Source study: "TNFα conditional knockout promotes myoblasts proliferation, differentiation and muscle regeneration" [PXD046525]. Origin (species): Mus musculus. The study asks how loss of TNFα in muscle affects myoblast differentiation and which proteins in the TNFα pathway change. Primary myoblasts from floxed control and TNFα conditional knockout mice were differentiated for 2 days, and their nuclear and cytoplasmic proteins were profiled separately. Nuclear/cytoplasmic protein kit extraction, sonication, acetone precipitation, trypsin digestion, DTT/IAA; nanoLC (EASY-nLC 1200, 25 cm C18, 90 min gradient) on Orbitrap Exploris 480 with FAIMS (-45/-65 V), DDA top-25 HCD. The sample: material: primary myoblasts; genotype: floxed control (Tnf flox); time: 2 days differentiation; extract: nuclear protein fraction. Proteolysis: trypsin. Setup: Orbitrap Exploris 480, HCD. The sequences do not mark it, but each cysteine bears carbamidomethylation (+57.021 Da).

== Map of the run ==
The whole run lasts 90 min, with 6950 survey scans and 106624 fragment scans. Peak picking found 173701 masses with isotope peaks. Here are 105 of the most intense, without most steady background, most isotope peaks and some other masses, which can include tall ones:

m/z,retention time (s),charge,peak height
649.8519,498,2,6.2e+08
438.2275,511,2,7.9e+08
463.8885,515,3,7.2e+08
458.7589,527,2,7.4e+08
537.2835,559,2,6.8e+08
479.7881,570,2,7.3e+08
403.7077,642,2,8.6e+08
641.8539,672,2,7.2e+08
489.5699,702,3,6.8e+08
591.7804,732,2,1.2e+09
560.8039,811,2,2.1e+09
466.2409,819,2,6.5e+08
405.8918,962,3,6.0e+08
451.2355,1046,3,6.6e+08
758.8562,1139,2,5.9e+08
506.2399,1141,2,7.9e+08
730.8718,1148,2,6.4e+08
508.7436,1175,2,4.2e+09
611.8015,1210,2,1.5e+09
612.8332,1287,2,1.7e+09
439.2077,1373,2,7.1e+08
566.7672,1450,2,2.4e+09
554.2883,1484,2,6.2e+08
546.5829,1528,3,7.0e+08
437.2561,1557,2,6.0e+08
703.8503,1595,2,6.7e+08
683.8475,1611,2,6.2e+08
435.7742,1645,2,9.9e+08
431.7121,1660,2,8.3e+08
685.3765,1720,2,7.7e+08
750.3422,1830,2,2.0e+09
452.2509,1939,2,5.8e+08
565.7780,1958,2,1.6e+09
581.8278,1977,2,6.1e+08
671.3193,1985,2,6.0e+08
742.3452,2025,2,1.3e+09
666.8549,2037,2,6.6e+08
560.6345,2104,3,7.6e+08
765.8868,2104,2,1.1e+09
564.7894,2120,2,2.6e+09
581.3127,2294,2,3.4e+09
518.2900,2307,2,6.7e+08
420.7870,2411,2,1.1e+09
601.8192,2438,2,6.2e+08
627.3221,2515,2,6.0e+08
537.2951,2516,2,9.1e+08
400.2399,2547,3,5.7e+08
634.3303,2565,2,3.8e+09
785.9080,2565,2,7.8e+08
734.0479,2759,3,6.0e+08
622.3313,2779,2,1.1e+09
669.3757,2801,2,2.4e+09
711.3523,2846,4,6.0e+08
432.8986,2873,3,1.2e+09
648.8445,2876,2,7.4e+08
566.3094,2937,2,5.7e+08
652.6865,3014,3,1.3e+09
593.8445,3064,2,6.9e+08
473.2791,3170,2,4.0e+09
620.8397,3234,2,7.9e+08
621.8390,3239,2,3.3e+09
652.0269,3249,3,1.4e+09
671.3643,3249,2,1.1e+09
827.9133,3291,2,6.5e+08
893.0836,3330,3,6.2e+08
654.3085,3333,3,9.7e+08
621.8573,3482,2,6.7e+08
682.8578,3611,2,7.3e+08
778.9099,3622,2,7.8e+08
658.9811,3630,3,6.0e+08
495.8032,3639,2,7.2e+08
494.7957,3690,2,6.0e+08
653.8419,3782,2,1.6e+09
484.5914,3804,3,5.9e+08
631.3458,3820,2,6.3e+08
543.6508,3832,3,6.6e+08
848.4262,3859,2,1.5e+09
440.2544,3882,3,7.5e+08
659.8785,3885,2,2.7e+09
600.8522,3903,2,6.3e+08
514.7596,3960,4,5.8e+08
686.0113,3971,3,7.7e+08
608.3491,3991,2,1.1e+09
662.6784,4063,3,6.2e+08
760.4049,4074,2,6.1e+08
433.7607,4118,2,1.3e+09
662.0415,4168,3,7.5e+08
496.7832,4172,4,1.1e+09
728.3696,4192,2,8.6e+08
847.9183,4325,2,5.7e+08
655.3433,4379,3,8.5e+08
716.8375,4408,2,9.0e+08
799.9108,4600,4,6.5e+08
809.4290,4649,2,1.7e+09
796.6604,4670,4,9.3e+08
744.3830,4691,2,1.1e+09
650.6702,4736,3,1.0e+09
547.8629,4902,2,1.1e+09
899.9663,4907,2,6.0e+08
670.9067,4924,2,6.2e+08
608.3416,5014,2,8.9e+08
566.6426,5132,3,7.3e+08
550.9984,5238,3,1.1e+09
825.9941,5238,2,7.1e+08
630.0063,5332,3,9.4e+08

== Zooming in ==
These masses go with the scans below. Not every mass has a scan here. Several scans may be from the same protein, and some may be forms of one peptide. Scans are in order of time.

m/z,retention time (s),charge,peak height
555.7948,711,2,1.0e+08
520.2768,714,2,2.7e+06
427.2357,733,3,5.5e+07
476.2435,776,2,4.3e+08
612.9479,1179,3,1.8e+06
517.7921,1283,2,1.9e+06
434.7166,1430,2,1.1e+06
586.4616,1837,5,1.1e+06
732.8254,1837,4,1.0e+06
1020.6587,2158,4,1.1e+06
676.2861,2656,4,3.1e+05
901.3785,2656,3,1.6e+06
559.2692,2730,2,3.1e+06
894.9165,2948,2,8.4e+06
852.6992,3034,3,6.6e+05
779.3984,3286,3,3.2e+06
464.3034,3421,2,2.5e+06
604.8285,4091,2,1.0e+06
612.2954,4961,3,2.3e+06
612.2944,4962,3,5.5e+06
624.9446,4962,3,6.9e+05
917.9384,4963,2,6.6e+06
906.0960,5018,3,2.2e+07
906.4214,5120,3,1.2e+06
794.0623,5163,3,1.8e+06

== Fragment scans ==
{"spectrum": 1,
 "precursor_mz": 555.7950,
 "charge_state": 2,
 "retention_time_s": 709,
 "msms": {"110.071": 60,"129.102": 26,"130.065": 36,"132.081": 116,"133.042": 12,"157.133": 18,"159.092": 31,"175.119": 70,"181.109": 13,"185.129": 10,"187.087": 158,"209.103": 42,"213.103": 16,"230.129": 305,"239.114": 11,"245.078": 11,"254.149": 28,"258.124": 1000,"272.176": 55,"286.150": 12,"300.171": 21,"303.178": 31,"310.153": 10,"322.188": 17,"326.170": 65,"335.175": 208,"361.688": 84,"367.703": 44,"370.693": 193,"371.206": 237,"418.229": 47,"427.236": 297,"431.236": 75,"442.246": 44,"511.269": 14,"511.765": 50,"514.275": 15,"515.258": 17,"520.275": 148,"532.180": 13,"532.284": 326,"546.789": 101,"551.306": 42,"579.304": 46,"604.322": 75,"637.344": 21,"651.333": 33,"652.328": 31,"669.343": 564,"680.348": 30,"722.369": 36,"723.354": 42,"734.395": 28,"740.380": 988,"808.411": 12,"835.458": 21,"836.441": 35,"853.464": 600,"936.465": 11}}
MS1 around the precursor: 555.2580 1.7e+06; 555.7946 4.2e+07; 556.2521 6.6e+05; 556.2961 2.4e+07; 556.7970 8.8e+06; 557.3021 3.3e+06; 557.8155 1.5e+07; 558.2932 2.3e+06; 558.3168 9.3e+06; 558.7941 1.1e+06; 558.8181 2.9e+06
Top hit: AWIAHTQQR, confident, 99%
From: Reticulocalbin-3 (Rcn3, Q8BH97)
Fragment matches: immonium H (110.071), internal-IA-CO (157.133), immonium W (159.092), y1 (175.119), internal-AH-CO (181.109), internal-IA (185.129), internal-AH (209.103), a2 (230.129), internal-HT (239.114), b2 (258.124), internal-WI-CO (272.176), y2-NH3 (286.150), internal-WI (300.171), y2 (303.178), internal-AHT (310.153), internal-IAH (322.188), y5-H2O^2 (326.170), y5^2 (335.175), y6-H2O^2 (361.688), y6^2 (370.693), b3 (371.206), y7-H2O^2 (418.229), y7^2 (427.236), y3 (431.236), b4 (442.246), y8-H2O^2 (511.269), y8-NH3^2 (511.765), y4-H2O (514.275), y4-NH3 (515.258), y8^2 (520.275), y4 (532.284), prec-H2O^2 (546.789), a5 (551.306), b5 (579.304), y5-H2O (651.333), y5 (669.343), b6 (680.348), y6-H2O (722.369), y6-NH3 (723.354), y6 (740.380), b7 (808.411), y7-H2O (835.458), y7-NH3 (836.441), y7 (853.464), b8 (936.465)

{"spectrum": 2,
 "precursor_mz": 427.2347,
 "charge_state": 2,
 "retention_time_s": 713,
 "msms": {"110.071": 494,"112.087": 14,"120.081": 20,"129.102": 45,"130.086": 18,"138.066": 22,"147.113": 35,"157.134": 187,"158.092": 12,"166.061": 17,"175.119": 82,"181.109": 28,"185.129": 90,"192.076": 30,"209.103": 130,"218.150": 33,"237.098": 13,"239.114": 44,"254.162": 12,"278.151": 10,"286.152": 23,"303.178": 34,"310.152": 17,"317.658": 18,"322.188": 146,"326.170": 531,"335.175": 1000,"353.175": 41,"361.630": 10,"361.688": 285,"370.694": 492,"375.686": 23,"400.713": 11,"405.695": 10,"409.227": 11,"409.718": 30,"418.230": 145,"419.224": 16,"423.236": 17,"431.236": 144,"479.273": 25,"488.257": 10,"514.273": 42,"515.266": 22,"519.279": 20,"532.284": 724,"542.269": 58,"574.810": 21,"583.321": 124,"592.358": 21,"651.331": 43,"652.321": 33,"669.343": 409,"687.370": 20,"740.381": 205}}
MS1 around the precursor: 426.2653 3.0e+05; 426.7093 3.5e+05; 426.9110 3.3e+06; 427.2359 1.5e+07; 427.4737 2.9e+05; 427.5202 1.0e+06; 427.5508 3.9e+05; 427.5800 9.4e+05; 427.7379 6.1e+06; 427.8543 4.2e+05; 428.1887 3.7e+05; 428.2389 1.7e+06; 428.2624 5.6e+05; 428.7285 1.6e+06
Compared with scan 1, the neutral mass is about 257.12 Da lighter. Recurring here: that scan's y1, y2, y3, y4, y5, y5^2, y6 and y6^2. Shifted by that mass: that scan's b4 to 185.129 (b2 here), b5 to 322.188 (b3 here), b6 to 423.236 (b4 here).
Top hit: IAHTQQR, confident, 99%
From: Reticulocalbin-3 (Rcn3, Q8BH97)
Fragment matches: immonium H (110.071), immonium R-NH3 (112.087), a2 (157.134), y1-NH3 (158.092), y1 (175.119), internal-AH-CO (181.109), b2 (185.129), internal-AH (209.103), internal-HT (239.114), y2-NH3 (286.152), y2 (303.178), internal-AHT (310.152), b3 (322.188), y5-H2O^2 (326.170), y5^2 (335.175), y6-H2O^2 (361.688), y6^2 (370.694), prec-H2O^2 (418.230), b4 (423.236), y3 (431.236), y4-H2O (514.273), y4 (532.284), y5-H2O (651.331), y5-NH3 (652.321), y5 (669.343), y6 (740.381)

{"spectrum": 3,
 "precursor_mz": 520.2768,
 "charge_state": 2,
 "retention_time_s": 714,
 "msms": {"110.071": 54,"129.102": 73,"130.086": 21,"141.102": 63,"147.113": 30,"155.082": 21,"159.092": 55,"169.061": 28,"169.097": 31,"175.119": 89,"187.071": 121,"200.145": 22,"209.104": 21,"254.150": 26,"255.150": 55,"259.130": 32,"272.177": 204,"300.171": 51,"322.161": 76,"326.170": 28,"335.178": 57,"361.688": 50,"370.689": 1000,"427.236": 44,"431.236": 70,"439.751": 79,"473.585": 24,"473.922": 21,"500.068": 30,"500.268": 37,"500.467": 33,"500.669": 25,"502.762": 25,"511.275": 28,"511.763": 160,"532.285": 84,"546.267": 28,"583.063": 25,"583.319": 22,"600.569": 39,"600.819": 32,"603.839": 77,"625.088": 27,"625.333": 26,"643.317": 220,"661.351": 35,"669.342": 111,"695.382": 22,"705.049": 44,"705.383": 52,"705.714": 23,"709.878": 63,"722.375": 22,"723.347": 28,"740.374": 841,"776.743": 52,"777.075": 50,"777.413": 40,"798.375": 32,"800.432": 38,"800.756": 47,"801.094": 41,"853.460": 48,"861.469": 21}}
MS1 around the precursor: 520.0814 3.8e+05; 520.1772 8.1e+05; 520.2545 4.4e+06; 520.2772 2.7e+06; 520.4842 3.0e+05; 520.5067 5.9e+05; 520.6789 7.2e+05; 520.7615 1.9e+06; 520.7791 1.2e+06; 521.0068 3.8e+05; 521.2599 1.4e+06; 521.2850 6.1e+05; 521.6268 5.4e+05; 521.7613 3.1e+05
Compared with scan 1, this peptide measures about 71.04 Da lighter. The peaks in common include that scan's y3, y4, y5, y5^2, y6, y6^2, y7 and y7^2. Shifted by that mass: scan 1's b3 to 300.171 (b2 here).
Top hit: WIAHTQQR, confident, 99%
From: Reticulocalbin-3 (Rcn3, Q8BH97)
Fragment matches: immonium H (110.071), immonium W (159.092), y1 (175.119), internal-AH (209.104), a2 (272.177), b2 (300.171), y5-H2O^2 (326.170), y5^2 (335.178), y6-H2O^2 (361.688), y6^2 (370.689), y7^2 (427.236), y3 (431.236), prec-H2O^2 (511.275), prec-NH3^2 (511.763), y4 (532.285), y5 (669.342), y6-H2O (722.375), y6-NH3 (723.347), y6 (740.374), y7 (853.460)

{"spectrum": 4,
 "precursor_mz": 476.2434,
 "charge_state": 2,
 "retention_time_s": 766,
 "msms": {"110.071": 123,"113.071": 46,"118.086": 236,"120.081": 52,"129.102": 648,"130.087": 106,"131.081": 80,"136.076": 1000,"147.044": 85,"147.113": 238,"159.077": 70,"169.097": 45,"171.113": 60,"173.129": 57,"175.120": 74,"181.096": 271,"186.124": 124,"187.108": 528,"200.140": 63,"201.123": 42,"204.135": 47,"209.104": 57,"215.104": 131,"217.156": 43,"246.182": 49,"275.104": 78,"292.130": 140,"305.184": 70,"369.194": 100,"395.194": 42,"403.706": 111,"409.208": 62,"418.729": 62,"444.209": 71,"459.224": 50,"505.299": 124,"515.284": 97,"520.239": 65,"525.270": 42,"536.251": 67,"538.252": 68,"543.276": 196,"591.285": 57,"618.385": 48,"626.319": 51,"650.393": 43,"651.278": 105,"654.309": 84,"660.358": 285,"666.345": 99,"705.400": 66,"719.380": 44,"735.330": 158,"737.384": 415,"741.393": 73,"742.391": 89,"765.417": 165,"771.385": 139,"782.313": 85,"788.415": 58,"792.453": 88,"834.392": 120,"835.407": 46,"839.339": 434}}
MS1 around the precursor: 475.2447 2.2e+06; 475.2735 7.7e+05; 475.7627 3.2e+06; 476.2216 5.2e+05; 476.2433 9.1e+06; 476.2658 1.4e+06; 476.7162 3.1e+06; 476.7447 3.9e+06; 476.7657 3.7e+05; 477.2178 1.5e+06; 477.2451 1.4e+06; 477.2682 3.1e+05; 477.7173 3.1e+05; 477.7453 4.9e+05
Top hit: DVAKEFDK, confident, 99%
From: Reticulocalbin-3 (Rcn3, Q8BH97)
Fragment matches: immonium F (120.081), y1-H2O (129.102), y1-NH3 (130.087), y1 (147.113), a2 (187.108), b2 (215.104), y6^2 (369.194), y3 (409.208), y7^2 (418.729), a5 (515.284), y4-H2O (520.239), b5-H2O (525.270), y4 (538.252), b5 (543.276), y5 (666.345), y6-H2O (719.380), y6 (737.384)

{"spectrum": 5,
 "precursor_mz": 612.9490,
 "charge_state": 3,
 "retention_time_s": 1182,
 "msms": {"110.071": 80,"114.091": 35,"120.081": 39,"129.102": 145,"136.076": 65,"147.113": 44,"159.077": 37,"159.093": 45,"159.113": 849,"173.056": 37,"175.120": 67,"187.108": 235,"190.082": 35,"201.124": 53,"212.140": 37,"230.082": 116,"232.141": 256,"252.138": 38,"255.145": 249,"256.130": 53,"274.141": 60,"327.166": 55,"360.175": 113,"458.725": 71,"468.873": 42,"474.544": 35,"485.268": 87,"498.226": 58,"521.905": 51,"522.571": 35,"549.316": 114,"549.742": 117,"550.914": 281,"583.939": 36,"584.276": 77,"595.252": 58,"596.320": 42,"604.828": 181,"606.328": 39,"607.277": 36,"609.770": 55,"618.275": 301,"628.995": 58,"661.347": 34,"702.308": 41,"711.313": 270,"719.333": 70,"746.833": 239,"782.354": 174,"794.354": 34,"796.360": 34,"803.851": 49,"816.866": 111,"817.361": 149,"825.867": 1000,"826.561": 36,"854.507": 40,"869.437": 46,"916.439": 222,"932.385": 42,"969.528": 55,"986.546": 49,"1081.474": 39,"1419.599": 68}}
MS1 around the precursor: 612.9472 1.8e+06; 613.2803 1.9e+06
Top hit: SVSAAWHTYDTDRDGR, confident, 99%
From: Reticulocalbin-3 (Rcn3, Q8BH97)
Fragment matches: immonium H (110.071), immonium Y (136.076), internal-SA (159.077), immonium W (159.093), a2 (159.113), internal-DG (173.056), y1 (175.120), b2 (187.108), y2 (232.141), y4^2 (252.138), b3-H2O (256.130), b3 (274.141), b4-H2O (327.166), y6^2 (360.175), y13^3 (521.905), y9^2 (549.742), y14^3 (550.914), y15^3 (583.939), prec-NH3^3 (607.277), y10^2 (618.275), y11^2 (711.313), y12^2 (746.833), y13^2 (782.354), y14-H2O^2 (816.866), y14-NH3^2 (817.361), y14^2 (825.867)

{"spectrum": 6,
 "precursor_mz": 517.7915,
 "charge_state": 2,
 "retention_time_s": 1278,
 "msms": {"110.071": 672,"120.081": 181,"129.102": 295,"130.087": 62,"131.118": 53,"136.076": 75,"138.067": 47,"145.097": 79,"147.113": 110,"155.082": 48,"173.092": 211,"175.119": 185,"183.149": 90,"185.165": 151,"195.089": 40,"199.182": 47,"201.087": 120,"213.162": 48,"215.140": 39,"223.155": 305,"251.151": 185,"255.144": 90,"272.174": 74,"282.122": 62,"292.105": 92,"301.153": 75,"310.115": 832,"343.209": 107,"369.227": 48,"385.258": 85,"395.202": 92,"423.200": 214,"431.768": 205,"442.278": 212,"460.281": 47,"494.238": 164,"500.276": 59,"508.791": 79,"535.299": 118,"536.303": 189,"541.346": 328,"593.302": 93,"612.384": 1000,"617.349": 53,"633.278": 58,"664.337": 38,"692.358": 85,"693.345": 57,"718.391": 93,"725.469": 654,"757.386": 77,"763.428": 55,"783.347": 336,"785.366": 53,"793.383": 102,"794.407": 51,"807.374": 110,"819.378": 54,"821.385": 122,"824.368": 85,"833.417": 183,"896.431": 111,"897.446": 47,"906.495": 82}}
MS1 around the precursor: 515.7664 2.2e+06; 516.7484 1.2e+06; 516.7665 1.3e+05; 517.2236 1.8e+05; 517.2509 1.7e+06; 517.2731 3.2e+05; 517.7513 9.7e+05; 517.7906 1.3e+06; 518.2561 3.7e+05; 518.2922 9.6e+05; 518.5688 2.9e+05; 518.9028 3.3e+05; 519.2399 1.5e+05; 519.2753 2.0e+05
Top hit: none found

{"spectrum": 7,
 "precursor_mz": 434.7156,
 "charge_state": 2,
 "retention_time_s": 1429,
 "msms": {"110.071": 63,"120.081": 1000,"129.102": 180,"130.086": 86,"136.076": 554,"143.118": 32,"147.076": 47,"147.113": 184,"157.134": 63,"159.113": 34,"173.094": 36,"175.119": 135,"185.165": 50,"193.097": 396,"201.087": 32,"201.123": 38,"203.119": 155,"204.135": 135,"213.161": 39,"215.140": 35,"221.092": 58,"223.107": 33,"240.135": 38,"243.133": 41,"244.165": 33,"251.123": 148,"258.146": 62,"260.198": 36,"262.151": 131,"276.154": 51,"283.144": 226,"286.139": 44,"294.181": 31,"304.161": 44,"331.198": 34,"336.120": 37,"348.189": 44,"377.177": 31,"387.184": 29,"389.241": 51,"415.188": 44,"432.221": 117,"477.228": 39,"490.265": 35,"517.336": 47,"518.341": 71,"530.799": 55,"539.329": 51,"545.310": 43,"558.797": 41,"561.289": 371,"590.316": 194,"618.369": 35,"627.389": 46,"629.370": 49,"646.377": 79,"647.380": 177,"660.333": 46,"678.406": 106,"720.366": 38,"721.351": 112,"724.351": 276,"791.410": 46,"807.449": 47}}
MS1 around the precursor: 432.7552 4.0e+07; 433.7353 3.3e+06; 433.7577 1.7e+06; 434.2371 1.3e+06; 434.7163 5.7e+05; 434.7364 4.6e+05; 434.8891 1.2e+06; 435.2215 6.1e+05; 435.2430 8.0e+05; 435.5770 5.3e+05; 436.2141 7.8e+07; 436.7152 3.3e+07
Top hit: FMLESNK, confident, 99%
From: LIX1-like protein (Lix1l, Q8BQ89)
Fragment matches: immonium F (120.081), y1-H2O (129.102), y1-NH3 (130.086), y1 (147.113), a2 (251.123), y3 (348.189), y4 (477.228), y5 (590.316), y6 (721.351)
Probably mixed in: SSLSHAMVIDSR [z=3] - y1 (175.119), y2 (262.151), y3 (377.177), y4 (490.265), y6 (720.366), y7 (791.410)

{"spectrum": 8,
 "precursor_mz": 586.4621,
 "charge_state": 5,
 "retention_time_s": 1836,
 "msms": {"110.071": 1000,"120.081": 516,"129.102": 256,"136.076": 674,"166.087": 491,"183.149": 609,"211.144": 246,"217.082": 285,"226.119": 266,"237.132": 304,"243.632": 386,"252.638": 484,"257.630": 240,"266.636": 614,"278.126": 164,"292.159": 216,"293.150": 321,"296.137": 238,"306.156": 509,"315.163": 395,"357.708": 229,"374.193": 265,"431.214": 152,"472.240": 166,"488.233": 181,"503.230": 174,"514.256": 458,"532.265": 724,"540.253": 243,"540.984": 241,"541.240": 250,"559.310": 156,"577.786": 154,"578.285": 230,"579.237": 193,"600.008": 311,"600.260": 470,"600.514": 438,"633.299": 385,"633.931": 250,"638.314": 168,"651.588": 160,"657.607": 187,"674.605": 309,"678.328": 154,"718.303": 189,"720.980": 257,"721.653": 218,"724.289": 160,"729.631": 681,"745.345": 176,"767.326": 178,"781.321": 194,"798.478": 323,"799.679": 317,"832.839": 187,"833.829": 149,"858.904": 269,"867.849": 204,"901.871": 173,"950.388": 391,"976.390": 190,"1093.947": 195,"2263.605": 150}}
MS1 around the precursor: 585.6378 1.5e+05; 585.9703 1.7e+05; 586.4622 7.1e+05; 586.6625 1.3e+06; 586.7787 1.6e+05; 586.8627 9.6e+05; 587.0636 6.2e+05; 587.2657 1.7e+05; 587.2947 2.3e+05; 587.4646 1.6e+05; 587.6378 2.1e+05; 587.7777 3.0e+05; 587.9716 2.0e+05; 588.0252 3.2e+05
Top hit: VHHGTPLSEAPHDDAHGNFQYDHEAF, confident, 99%
From: Reticulocalbin-3 (Rcn3, Q8BH97)
Fragment matches: immonium H (110.071), immonium F (120.081), immonium Y (136.076), y1 (166.087), internal-PL-CO (183.149), internal-PL (211.144), internal-SE (217.082), b2 (237.132), b5-H2O^2 (257.630), b5^2 (266.636), internal-HGT-H2O (278.126), internal-HGT (296.137), b6-H2O^2 (306.156), b6^2 (315.163), b3 (374.193), b4 (431.214), y4 (503.230), b5-H2O (514.256), b5 (532.265), y16^3 (633.931), y17^3 (657.607), y12^2 (718.303), y19^3 (729.631), y20^3 (767.326), y6 (781.321), y21^3 (799.679), y15^2 (901.871), y16^2 (950.388), y19^2 (1093.947)

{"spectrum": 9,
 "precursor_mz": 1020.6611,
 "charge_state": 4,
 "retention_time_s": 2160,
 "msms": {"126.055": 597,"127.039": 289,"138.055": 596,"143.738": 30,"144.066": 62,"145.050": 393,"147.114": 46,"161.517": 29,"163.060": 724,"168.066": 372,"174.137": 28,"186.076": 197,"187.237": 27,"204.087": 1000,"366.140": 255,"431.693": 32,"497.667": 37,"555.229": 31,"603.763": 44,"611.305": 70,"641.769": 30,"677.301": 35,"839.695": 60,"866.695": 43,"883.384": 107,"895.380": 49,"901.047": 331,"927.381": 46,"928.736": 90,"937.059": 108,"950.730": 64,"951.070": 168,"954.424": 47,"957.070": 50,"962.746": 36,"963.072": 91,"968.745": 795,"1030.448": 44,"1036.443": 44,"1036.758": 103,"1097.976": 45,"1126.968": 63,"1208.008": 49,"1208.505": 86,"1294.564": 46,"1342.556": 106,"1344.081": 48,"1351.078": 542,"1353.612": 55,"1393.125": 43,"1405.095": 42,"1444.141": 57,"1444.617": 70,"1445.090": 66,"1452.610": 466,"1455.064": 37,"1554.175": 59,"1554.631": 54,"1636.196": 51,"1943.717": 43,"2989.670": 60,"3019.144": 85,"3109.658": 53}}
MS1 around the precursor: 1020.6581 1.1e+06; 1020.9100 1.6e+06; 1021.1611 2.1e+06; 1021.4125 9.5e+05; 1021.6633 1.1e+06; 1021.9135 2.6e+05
Top hit: N[+1378.4757]ATYGHYEPGEEFHDVEDAETYK, fairly confident, 90%
From: Reticulocalbin-3 (Rcn3, Q8BH97)
Fragment matches: ox HexNAc fragment (138.055), ox HexNAc fragment (144.066), y1 (147.114), ox HexNAc-2H2O (168.066), ox HexNAc-H2O (186.076), ox HexNAc (204.087), ox HexHexNAc (366.140), y10^2 (603.763), y5 (611.305), y11^2 (677.301), y15^2 (883.384), Y0^3 (901.047), y8 (954.424), Y1^3 (968.745), Y2^3 (1036.443), y18^2 (1097.976), y20^2 (1208.008), y20^2 M+1 (1208.505), Y0^2 (1351.078), y11 (1353.612), Y1^2 (1452.610), Y2^2 (1554.175)

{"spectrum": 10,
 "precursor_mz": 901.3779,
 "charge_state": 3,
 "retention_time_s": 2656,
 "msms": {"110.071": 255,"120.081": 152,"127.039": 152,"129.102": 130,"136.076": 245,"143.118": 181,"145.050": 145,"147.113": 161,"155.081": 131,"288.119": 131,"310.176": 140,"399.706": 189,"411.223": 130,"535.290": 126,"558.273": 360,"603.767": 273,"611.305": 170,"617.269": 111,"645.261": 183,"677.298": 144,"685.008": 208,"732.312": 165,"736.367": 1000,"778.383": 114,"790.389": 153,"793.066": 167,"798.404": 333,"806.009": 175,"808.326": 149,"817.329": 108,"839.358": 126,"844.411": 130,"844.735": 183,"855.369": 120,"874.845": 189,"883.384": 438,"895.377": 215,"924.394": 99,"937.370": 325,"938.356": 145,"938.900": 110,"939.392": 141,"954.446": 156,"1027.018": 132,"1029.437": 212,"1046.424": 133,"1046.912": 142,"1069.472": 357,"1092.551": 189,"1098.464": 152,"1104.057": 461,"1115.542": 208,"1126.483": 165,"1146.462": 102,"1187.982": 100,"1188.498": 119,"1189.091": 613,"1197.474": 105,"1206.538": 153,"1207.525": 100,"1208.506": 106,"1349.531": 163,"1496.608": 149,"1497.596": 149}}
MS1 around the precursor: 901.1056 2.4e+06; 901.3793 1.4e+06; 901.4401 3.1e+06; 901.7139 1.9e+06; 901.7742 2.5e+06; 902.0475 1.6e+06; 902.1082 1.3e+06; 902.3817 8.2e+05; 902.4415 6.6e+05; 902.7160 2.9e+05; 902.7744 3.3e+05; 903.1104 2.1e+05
Top hit: N[+0.9840]ATYGHYEPGEEFHDVEDAETYK, confident, 98%
From: Reticulocalbin-3 (Rcn3, Q8BH97)
Fragment matches: immonium H (110.071), immonium F (120.081), y1-H2O (129.102), immonium Y (136.076), y1 (147.113), internal-PG (155.081), b3 (288.119), y2 (310.176), y3 (411.223), y10^2 (603.767), y5 (611.305), a6 (617.269), b6 (645.261), y11^2 (677.298), b7 (808.326), b14^2 (817.329), y21^3 (839.358), y7 (855.369), b15^2 (874.845), y15^2 (883.384), prec-H2O^3 (895.377), b16^2 (924.394), b8 (937.370), y16-H2O^2 (938.900), y16-NH3^2 (939.392), y8 (954.446), y17^2 (1029.437), b18^2 (1046.424), y9 (1069.472), y19^2 (1126.483), b20^2 (1146.462), b21-H2O^2 (1187.982), y10-H2O (1188.498), y10 (1206.538), b12 (1349.531), b13 (1496.608)

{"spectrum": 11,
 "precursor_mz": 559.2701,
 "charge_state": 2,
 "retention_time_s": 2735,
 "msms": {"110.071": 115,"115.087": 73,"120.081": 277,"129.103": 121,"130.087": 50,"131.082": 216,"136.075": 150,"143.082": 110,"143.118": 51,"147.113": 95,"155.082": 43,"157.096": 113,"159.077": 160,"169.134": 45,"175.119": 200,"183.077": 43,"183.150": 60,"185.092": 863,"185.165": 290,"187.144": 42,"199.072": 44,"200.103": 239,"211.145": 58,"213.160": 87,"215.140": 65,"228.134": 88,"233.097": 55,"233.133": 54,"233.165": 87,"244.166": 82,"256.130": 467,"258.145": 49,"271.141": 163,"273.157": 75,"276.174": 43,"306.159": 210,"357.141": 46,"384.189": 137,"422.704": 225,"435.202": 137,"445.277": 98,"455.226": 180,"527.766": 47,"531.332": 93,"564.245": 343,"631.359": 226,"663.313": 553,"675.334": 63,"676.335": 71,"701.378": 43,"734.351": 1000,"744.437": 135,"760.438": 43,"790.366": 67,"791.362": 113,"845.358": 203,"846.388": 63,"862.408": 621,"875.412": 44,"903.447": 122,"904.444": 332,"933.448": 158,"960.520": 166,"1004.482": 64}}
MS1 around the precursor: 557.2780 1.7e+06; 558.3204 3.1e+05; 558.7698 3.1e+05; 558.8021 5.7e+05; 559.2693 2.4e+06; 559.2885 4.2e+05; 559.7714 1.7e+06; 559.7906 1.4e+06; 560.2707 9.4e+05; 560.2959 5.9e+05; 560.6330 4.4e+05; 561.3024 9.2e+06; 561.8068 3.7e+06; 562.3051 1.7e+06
Top hit: [+42.0106]-AAAQAVEEMR, confident, 99%
From: DNA-directed RNA polymerases I and III subunit RPAC1 (Polr1c, P52432)
Fragment matches: internal-AA-CO (115.087), internal-AA (143.082), a2 (157.096), y1 (175.119), b2 (185.092), internal-AQ (200.103), a3 (228.134), b3 (256.130), internal-AAQ (271.141), y2 (306.159), b4 (384.189), y7-H2O^2 (422.704), y3 (435.202), b5 (455.226), y4 (564.245), y5 (663.313), y6 (734.351), y7 (862.408), y8 (933.448), y9 (1004.482)
Probably mixed in: SADTLWGIQK [z=2] - y1 (147.113), b2 (159.077), y4 (445.277), y5 (631.359), y6 (744.437), y8 (960.520)

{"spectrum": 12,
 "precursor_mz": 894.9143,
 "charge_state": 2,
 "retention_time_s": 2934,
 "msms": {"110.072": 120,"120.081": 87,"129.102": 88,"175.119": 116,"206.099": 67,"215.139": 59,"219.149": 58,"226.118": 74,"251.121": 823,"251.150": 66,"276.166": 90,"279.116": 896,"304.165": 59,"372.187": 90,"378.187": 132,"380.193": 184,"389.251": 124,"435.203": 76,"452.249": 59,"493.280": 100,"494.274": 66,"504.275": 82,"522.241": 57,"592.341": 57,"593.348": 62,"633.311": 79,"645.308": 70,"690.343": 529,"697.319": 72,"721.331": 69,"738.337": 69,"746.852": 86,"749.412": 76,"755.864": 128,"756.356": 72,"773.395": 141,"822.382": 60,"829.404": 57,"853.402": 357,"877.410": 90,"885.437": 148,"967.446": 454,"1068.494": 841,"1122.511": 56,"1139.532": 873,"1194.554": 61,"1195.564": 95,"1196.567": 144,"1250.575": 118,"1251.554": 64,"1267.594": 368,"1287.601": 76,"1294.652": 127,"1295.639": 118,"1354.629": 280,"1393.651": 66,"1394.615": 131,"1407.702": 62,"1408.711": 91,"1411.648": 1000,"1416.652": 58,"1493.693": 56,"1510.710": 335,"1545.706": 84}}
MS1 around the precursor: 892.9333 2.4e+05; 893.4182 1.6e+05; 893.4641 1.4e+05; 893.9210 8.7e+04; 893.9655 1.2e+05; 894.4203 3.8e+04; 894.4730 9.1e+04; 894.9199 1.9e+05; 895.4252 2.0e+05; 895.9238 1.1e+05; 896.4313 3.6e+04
Top hit: MFVGSQATNYGEDLTR, confident, 99%
From: Reticulocalbin-3 (Rcn3, Q8BH97)
Fragment matches: immonium F (120.081), y1 (175.119), internal-LT (215.139), a2 (251.121), y2 (276.166), b2 (279.116), internal-FVG (304.165), internal-VGSQ (372.187), b3 (378.187), y3 (389.251), b4 (435.203), y4 (504.275), b5 (522.241), y5 (633.311), y6 (690.343), y13-H2O^2 (697.319), b7 (721.331), y14-H2O^2 (746.852), y14^2 (755.864), b8 (822.382), y15^2 (829.404), y7 (853.402), y8 (967.446), y9 (1068.494), y10-NH3 (1122.511), y10 (1139.532), y11-NH3 (1250.575), y11 (1267.594), y12 (1354.629), y13-H2O (1393.651), y13-NH3 (1394.615), y13 (1411.648), y14-NH3 (1493.693), y14 (1510.710)

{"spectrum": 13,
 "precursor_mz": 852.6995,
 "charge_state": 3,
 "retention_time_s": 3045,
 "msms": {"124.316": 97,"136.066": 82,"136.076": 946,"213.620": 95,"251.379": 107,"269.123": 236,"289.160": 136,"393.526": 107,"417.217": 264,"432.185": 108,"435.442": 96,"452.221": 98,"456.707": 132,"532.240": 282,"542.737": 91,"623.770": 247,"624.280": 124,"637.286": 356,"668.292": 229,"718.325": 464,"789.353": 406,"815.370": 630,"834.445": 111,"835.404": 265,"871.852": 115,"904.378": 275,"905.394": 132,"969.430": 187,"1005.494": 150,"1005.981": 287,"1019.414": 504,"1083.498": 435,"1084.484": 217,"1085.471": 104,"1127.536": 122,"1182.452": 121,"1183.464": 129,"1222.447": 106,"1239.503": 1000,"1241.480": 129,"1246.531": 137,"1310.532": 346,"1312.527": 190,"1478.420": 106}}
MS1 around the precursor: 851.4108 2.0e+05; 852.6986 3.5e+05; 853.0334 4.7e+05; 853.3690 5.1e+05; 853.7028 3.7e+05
Top hit: NVHTTDFPGNYAGYDDAWDQNR, confident, 99%
From: DNA-directed RNA polymerases I and III subunit RPAC1 (Polr1c, P52432)
Fragment matches: immonium Y (136.076), internal-PGN (269.123), y2 (289.160), y3 (417.217), internal-PGNY (432.185), b4 (452.221), b8^2 (456.707), y4 (532.240), b11^2 (623.770), b6 (668.292), y5 (718.325), y6 (789.353), b7 (815.370), y7 (904.378), b9 (969.430), y8 (1019.414), b10 (1083.498), y9 (1182.452), y9 M+1 (1183.464), y10-NH3 (1222.447), y10 (1239.503), b11 (1246.531), y11 (1310.532)

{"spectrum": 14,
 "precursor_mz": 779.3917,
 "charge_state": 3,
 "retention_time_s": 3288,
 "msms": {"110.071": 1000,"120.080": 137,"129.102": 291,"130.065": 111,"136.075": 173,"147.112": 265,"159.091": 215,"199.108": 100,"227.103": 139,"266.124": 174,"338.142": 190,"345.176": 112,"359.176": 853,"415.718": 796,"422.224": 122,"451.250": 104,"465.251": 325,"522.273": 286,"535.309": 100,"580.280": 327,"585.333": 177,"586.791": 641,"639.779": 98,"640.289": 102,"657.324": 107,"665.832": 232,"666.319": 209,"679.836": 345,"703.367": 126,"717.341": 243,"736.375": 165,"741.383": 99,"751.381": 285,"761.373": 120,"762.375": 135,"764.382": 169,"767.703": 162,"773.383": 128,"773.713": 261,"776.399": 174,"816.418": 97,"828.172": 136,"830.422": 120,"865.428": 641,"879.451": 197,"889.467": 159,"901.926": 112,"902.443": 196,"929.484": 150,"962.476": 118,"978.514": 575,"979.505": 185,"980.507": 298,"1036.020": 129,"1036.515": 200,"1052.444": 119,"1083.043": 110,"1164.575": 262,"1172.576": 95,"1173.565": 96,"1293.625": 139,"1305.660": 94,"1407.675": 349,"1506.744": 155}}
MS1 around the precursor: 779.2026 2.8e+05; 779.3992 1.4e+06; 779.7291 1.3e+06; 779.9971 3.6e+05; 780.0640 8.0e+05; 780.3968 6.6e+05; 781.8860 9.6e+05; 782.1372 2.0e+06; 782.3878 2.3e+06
Top hit: HQSNIHLVNEWITNDISSTK, confident, 99%
From: Nicotinamide/nicotinic acid mononucleotide adenylyltransferase 1 (Nmnat1, Q9EPA7)
Fragment matches: immonium H (110.071), y1-H2O (129.102), y1 (147.112), immonium W (159.091), b2 (266.124), b6^2 (359.176), b7^2 (415.718), y4 (422.224), b8^2 (465.251), b9^2 (522.273), y5 (535.309), b5 (580.280), b10^2 (586.791), b11^2 (679.836), b6 (717.341), b12^2 (736.375), y7 (764.382), prec-H2O^3 (773.383), prec-NH3^3 (773.713), b7 (830.422), y8 (865.428), b8 (929.484), y9 (978.514), y18^2 (1036.020), y18^2 M+1 (1036.515), y10 (1164.575), b10 (1172.576), y11 (1293.625), y12 (1407.675), y13 (1506.744)

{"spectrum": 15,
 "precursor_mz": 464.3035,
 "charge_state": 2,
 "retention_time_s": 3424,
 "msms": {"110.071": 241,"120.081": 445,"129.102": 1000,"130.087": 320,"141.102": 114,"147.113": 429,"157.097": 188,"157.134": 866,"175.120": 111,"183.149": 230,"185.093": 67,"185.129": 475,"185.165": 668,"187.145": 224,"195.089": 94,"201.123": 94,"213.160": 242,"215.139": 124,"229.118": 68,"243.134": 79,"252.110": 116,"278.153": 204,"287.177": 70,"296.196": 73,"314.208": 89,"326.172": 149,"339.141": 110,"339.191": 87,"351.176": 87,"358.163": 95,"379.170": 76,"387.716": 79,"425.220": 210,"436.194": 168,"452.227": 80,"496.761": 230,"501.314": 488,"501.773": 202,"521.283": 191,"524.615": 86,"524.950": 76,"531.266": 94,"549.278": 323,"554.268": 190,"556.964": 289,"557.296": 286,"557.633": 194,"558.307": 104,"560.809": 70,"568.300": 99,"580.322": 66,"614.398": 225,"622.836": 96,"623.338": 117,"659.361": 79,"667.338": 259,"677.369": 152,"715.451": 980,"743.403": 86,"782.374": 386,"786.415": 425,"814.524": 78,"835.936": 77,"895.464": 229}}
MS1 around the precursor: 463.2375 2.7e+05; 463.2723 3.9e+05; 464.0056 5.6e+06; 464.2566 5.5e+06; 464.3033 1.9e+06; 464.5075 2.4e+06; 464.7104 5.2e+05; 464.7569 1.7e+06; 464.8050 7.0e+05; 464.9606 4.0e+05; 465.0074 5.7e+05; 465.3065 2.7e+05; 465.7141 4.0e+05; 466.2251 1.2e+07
Top hit: LVTLGGVLR, confident, 98%
From: Kelch-like protein 9 (Klhl9, Q6ZPT1) (or a close relative)
Fragment matches: y1 (175.120), a2 (185.165), b2 (213.160), b3-H2O (296.196), b3 (314.208), y5 (501.314), y6 (614.398), y7 (715.451), y8 (814.524)

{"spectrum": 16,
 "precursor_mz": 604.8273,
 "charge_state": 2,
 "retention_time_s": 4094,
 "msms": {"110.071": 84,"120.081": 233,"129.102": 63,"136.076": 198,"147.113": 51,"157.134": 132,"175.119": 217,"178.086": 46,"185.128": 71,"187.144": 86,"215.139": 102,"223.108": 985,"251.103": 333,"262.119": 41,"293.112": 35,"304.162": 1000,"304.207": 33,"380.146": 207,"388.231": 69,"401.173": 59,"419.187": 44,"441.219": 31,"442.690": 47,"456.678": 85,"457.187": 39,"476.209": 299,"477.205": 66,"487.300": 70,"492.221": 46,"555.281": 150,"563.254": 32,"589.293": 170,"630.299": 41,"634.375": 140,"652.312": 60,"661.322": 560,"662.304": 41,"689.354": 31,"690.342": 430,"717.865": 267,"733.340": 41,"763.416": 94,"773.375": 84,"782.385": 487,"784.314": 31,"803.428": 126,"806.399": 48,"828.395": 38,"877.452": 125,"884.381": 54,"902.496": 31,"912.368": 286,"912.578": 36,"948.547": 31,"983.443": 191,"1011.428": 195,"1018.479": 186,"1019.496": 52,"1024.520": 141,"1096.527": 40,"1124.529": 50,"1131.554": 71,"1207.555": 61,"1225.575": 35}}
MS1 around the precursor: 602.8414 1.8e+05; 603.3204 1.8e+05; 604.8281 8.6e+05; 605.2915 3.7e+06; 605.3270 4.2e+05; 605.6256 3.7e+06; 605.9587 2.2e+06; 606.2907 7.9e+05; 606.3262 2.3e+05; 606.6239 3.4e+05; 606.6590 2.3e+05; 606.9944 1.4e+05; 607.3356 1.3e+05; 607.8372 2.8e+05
Top hit: ALFNEFVAAAR, fairly confident, 90%
From: Transcription elongation regulator 1 (Tcerg1, Q8CGF7)
Fragment matches: immonium F (120.081), a2 (157.134), y1 (175.119), b2 (185.128), a3 (304.207), y4 (388.231), y5 (487.300), y6 (634.375), y7 (763.416), y8 (877.452), y9 (1024.520)

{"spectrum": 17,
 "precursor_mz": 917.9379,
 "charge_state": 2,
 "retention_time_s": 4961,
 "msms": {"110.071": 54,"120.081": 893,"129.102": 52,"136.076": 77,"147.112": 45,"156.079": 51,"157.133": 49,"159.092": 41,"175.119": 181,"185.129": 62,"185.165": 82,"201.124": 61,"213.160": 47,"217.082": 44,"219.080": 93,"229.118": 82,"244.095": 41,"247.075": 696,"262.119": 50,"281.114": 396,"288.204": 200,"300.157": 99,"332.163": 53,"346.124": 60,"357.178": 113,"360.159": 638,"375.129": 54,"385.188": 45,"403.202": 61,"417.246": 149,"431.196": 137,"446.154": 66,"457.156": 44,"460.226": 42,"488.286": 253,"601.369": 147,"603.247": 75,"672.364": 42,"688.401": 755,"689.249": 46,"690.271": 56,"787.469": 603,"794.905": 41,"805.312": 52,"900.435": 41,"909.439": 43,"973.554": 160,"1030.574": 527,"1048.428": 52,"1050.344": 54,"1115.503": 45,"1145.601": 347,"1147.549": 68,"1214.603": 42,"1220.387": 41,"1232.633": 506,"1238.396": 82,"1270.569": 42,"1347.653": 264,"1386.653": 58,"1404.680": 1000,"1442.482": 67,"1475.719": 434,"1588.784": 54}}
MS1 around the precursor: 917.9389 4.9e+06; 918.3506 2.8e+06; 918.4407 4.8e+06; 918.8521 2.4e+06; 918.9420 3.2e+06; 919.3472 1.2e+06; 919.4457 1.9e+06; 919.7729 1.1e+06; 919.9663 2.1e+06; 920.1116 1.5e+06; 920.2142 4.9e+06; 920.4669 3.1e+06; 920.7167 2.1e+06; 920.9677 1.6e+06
Top hit: MDLAGDSDGWVSLAELR, confident, 99%
From: Reticulocalbin-3 (Rcn3, Q8BH97)
Fragment matches: internal-LA-CO (157.133), immonium W (159.092), y1 (175.119), internal-LA (185.129), internal-SL (201.124), a2 (219.080), internal-DL (229.118), internal-AGD (244.095), b2 (247.075), y2 (288.204), internal-DLA (300.157), a3 (332.163), internal-DLAG (357.178), b3 (360.159), a4 (403.202), y3 (417.246), b4 (431.196), y4 (488.286), y5 (601.369), b6 (603.247), y6 (688.401), b7 (690.271), y7 (787.469), y15^2 (794.905), b8 (805.312), y8 (973.554), y9 (1030.574), y10 (1145.601), y11 (1232.633), y12 (1347.653), y13-H2O (1386.653), y13 (1404.680), y14 (1475.719), y15 (1588.784)

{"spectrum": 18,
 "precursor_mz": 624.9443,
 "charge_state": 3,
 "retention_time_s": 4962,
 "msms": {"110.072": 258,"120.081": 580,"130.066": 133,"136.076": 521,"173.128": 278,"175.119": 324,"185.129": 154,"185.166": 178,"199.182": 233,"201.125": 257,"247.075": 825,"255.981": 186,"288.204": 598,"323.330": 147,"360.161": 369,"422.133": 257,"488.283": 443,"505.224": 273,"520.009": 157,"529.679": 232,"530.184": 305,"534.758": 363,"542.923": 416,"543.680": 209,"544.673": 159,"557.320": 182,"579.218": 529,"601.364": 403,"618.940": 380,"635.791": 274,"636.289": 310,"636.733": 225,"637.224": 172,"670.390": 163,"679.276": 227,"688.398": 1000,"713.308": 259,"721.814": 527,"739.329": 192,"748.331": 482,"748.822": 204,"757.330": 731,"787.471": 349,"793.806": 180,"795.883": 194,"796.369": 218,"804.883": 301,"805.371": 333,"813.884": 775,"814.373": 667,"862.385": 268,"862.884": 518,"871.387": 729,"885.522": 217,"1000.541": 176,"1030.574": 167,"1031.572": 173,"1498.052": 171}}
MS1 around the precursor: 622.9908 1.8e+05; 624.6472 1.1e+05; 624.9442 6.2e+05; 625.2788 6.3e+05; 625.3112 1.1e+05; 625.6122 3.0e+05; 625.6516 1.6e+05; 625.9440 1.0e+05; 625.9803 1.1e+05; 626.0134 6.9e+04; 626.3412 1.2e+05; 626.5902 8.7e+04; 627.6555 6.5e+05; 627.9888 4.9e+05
Against scan 17, this peptide measures about 37.95 Da heavier. Recurring here: scan 17's b3, y1, y2, y4, y5, y6, y7 and y9. Moved by the same mass, divided by the ion's charge: scan 17's y15^2 to 813.884.
Top hit: MDLAGDSDGWVSLAELR and a calcium ion in place of two protons (+37.947 Da), position not fixed by the fragments, fairly confident, 90%
From: Reticulocalbin-3 (Rcn3, Q8BH97)
Fragment matches: internal-SL-CO (173.128), y1 (175.119), internal-LA (185.129), internal-SL (201.125), b2 (247.075), y2 (288.204), b3 (360.161), y4 (488.283), y14^3 (505.224), y15^3 (542.923), y5 (601.364), prec-H2O^3 (618.940), y11^2 (635.791), y11^2 M+1 (636.289), y6-H2O (670.390), y6 (688.398), y13-NH3^2 (713.308), y13^2 (721.814), y14-H2O^2 (748.331), y14-NH3^2 (748.822), y14^2 (757.330), y7 (787.471), y15-H2O^2 (804.883), y15-NH3^2 (805.371), y15^2 (813.884), y16-H2O^2 (862.385), y16-NH3^2 (862.884), y16^2 (871.387), y9 (1030.574), y9 M+1 (1031.572)

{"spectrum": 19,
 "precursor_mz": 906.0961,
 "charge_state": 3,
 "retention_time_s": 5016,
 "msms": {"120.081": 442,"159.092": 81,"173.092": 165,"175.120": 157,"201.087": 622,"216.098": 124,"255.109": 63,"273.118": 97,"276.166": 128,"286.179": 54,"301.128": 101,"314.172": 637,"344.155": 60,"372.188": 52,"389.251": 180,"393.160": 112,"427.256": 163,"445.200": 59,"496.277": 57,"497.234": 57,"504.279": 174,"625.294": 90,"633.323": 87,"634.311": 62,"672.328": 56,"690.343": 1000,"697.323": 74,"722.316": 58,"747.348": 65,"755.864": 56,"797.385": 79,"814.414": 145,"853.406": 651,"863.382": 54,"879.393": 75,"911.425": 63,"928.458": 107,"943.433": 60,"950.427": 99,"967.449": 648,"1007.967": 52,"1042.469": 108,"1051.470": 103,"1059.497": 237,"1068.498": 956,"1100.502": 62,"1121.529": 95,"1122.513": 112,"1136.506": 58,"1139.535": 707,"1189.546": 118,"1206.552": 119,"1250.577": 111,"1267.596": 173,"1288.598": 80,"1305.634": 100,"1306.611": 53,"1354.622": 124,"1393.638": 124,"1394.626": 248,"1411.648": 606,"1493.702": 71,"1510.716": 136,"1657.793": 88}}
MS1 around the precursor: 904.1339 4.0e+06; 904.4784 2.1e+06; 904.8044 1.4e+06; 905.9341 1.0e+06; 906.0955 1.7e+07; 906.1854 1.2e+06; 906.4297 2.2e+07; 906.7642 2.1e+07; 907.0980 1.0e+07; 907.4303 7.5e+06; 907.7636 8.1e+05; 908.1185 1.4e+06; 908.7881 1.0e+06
Against scan 12, the neutral mass is about 927.45 Da heavier. Recurring here: that scan's y8, y9, y10, y11, y12, y13, y14 and y14^2. Shifted by that mass: scan 12's b3 to 1305.634 (b11 here).
Top hit: AEILSNWNMFVGSQATNYGEDLTR, confident, 99%
From: Reticulocalbin-3 (Rcn3, Q8BH97)
Fragment matches: immonium F (120.081), immonium W (159.092), a2 (173.092), y1 (175.120), b2 (201.087), internal-SQ (216.098), internal-GSQ-H2O (255.109), internal-GSQ (273.118), y2 (276.166), a3 (286.179), internal-NW (301.128), b3 (314.172), internal-GSQA (344.155), internal-VGSQ (372.188), y3 (389.251), internal-NMF (393.160), b4 (427.256), b5-H2O (496.277), y4 (504.279), y11-H2O^2 (625.294), y5 (633.323), y6-H2O (672.328), y6 (690.343), y13-H2O^2 (697.323), y14-NH3^2 (747.348), y14^2 (755.864), b7-NH3 (797.385), b7 (814.414), y7 (853.406), b8-NH3 (911.425), b8 (928.458), y17-NH3^2 (943.433), y8-NH3 (950.427), y8 (967.449), b9-NH3 (1042.469), y9-NH3 (1051.470), b9 (1059.497), y9 (1068.498), y10-H2O (1121.529), y10-NH3 (1122.513), y20-H2O^2 (1136.506), y10 (1139.535), b10-NH3 (1189.546), y11-NH3 (1250.577), y11 (1267.596), b11-NH3 (1288.598), b11 (1305.634), y12 (1354.622), y13-H2O (1393.638), y13-NH3 (1394.626), y13 (1411.648), y14-NH3 (1493.702), y14 (1510.716), y15 (1657.793)

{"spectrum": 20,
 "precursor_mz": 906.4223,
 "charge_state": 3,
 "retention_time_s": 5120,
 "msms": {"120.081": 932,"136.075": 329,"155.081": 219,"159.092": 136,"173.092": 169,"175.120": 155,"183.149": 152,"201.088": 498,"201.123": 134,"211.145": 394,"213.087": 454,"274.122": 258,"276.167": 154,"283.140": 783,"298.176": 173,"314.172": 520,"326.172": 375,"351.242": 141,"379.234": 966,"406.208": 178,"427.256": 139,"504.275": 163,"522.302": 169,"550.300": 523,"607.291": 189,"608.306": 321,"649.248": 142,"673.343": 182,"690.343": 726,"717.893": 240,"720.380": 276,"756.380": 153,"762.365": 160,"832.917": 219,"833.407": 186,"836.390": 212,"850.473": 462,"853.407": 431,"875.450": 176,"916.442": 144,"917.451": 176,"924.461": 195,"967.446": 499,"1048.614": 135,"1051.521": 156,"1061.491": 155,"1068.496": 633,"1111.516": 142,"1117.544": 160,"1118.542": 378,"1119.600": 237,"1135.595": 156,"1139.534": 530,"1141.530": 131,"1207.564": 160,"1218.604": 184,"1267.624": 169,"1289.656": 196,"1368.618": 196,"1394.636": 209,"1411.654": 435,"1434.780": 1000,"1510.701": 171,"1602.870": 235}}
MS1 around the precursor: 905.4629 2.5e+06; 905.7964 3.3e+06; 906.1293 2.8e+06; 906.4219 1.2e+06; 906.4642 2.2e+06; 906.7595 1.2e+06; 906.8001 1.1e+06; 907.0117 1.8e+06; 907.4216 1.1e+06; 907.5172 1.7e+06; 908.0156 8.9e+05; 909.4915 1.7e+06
Top hit: AEILSNWN[+0.9840]MFVGSQATNYGEDLTR, tentative, 50% / AEILSN[+0.9840]WNMFVGSQATNYGEDLTR, tentative, 45%
The site of the modification is ambiguous.
From: Reticulocalbin-3 (Rcn3, Q8BH97)
Fragment matches for the first candidate: immonium F (120.081), immonium Y (136.075), immonium W (159.092), a2 (173.092), y1 (175.120), b2 (201.088), y2 (276.167), b3 (314.172), b4 (427.256), y4 (504.275), y6 (690.343), y7-NH3 (836.390), y7 (853.407), y8 (967.446), y9 (1068.496), y10 (1139.534), y13-NH3 (1394.636), y13 (1411.654), y14 (1510.701)

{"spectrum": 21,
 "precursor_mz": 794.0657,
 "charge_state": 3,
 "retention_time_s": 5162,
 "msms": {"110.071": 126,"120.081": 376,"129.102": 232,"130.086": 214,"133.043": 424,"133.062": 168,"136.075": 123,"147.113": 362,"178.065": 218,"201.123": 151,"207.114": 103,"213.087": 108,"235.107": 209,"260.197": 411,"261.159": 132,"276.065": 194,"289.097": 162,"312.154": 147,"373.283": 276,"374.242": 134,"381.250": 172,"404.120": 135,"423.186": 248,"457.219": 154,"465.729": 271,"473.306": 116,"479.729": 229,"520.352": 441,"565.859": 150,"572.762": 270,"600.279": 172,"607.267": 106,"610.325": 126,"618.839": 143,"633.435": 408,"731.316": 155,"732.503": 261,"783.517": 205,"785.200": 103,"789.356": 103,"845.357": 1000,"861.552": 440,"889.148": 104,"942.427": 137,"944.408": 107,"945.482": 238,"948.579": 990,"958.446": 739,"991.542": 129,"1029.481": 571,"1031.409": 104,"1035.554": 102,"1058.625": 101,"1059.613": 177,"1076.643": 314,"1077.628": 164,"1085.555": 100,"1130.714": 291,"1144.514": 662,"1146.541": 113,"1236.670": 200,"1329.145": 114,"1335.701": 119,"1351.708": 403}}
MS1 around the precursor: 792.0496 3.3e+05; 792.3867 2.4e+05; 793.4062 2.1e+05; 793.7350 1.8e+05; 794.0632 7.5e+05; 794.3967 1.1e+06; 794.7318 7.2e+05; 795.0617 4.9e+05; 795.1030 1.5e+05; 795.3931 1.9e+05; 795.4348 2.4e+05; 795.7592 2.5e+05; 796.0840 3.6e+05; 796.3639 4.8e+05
Top hit: LSFHDMNLADCQSEVLFLLK, confident, 99%
From: Leucine-rich repeat-containing protein 41 (Lrrc41, Q8K1C9)
Fragment matches: immonium H (110.071), immonium F (120.081), y1-H2O (129.102), y1-NH3 (130.086), immonium C(cam) (133.043), y1 (147.113), b2 (201.123), internal-SF-CO (207.114), internal-SF (235.107), y2 (260.197), internal-LF (261.159), internal-DC (276.065), internal-CQ (289.097), y3 (373.283), b7^2 (423.186), b8^2 (479.729), y4 (520.352), b10^2 (572.762), b5 (600.279), y10-NH3^2 (610.325), y10^2 (618.839), y5 (633.435), b6 (731.316), y6 (732.503), b7 (845.357), y7 (861.552), y8 (948.579), b8 (958.446), b9 (1029.481), y9-H2O (1058.625), y9-NH3 (1059.613), y9 (1076.643), b10 (1144.514), y10 (1236.670), y11 (1351.708)

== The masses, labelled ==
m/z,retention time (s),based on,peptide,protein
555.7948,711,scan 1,AWIAHTQQR,Rcn3
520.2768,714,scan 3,WIAHTQQR,Rcn3
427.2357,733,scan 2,IAHTQQR,Rcn3
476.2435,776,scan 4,DVAKEFDK,Rcn3
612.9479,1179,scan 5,SVSAAWHTYDTDRDGR,Rcn3
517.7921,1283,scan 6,not assigned,-
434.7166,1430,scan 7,FMLESNK,Lix1l
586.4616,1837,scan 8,VHHGTPLSEAPHDDAHGNFQYDHEAF,Rcn3
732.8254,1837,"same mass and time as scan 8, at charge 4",VHHGTPLSEAPHDDAHGNFQYDHEAF,Rcn3
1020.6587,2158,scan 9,N[+1378.4757]ATYGHYEPGEEFHDVEDAETYK,Rcn3
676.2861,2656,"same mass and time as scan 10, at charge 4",N[+0.9840]ATYGHYEPGEEFHDVEDAETYK,Rcn3
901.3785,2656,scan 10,N[+0.9840]ATYGHYEPGEEFHDVEDAETYK,Rcn3
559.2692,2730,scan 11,[+42.0106]-AAAQAVEEMR,Polr1c
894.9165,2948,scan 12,MFVGSQATNYGEDLTR,Rcn3
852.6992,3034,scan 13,NVHTTDFPGNYAGYDDAWDQNR,Polr1c
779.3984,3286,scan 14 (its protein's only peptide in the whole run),HQSNIHLVNEWITNDISSTK,Nmnat1 (rests on one peptide)
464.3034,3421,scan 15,LVTLGGVLR,Klhl9 (or a close relative)
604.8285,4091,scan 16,ALFNEFVAAAR,Tcerg1
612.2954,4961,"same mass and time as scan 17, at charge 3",MDLAGDSDGWVSLAELR,Rcn3
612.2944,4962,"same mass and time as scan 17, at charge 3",MDLAGDSDGWVSLAELR,Rcn3
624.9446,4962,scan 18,MDLAGDSDGWVSLAELR + a calcium ion in place of two protons (+37.947 Da) (site open),Rcn3
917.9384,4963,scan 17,MDLAGDSDGWVSLAELR,Rcn3
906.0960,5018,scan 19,AEILSNWNMFVGSQATNYGEDLTR,Rcn3
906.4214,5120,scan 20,AEILSNWN[+0.9840]MFVGSQATNYGEDLTR (site uncertain),Rcn3
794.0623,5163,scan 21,LSFHDMNLADCQSEVLFLLK,Lrrc41

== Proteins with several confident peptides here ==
- Scans 1, 2, 3, 4, 5, 8, 9, 10, 12, 17, 18, 19 and 20: 10 peptides of Reticulocalbin-3 (Rcn3, Q8BH97). These scans cover residues 34-59, 63-70, 87-112, 117-132, 140-162 and 300-323 of its 328 residues.
- Scans 11 and 13: 2 peptides of DNA-directed RNA polymerases I and III subunit RPAC1 (Polr1c, P52432). These scans cover residues 2-11 and 23-44 of its 346 residues.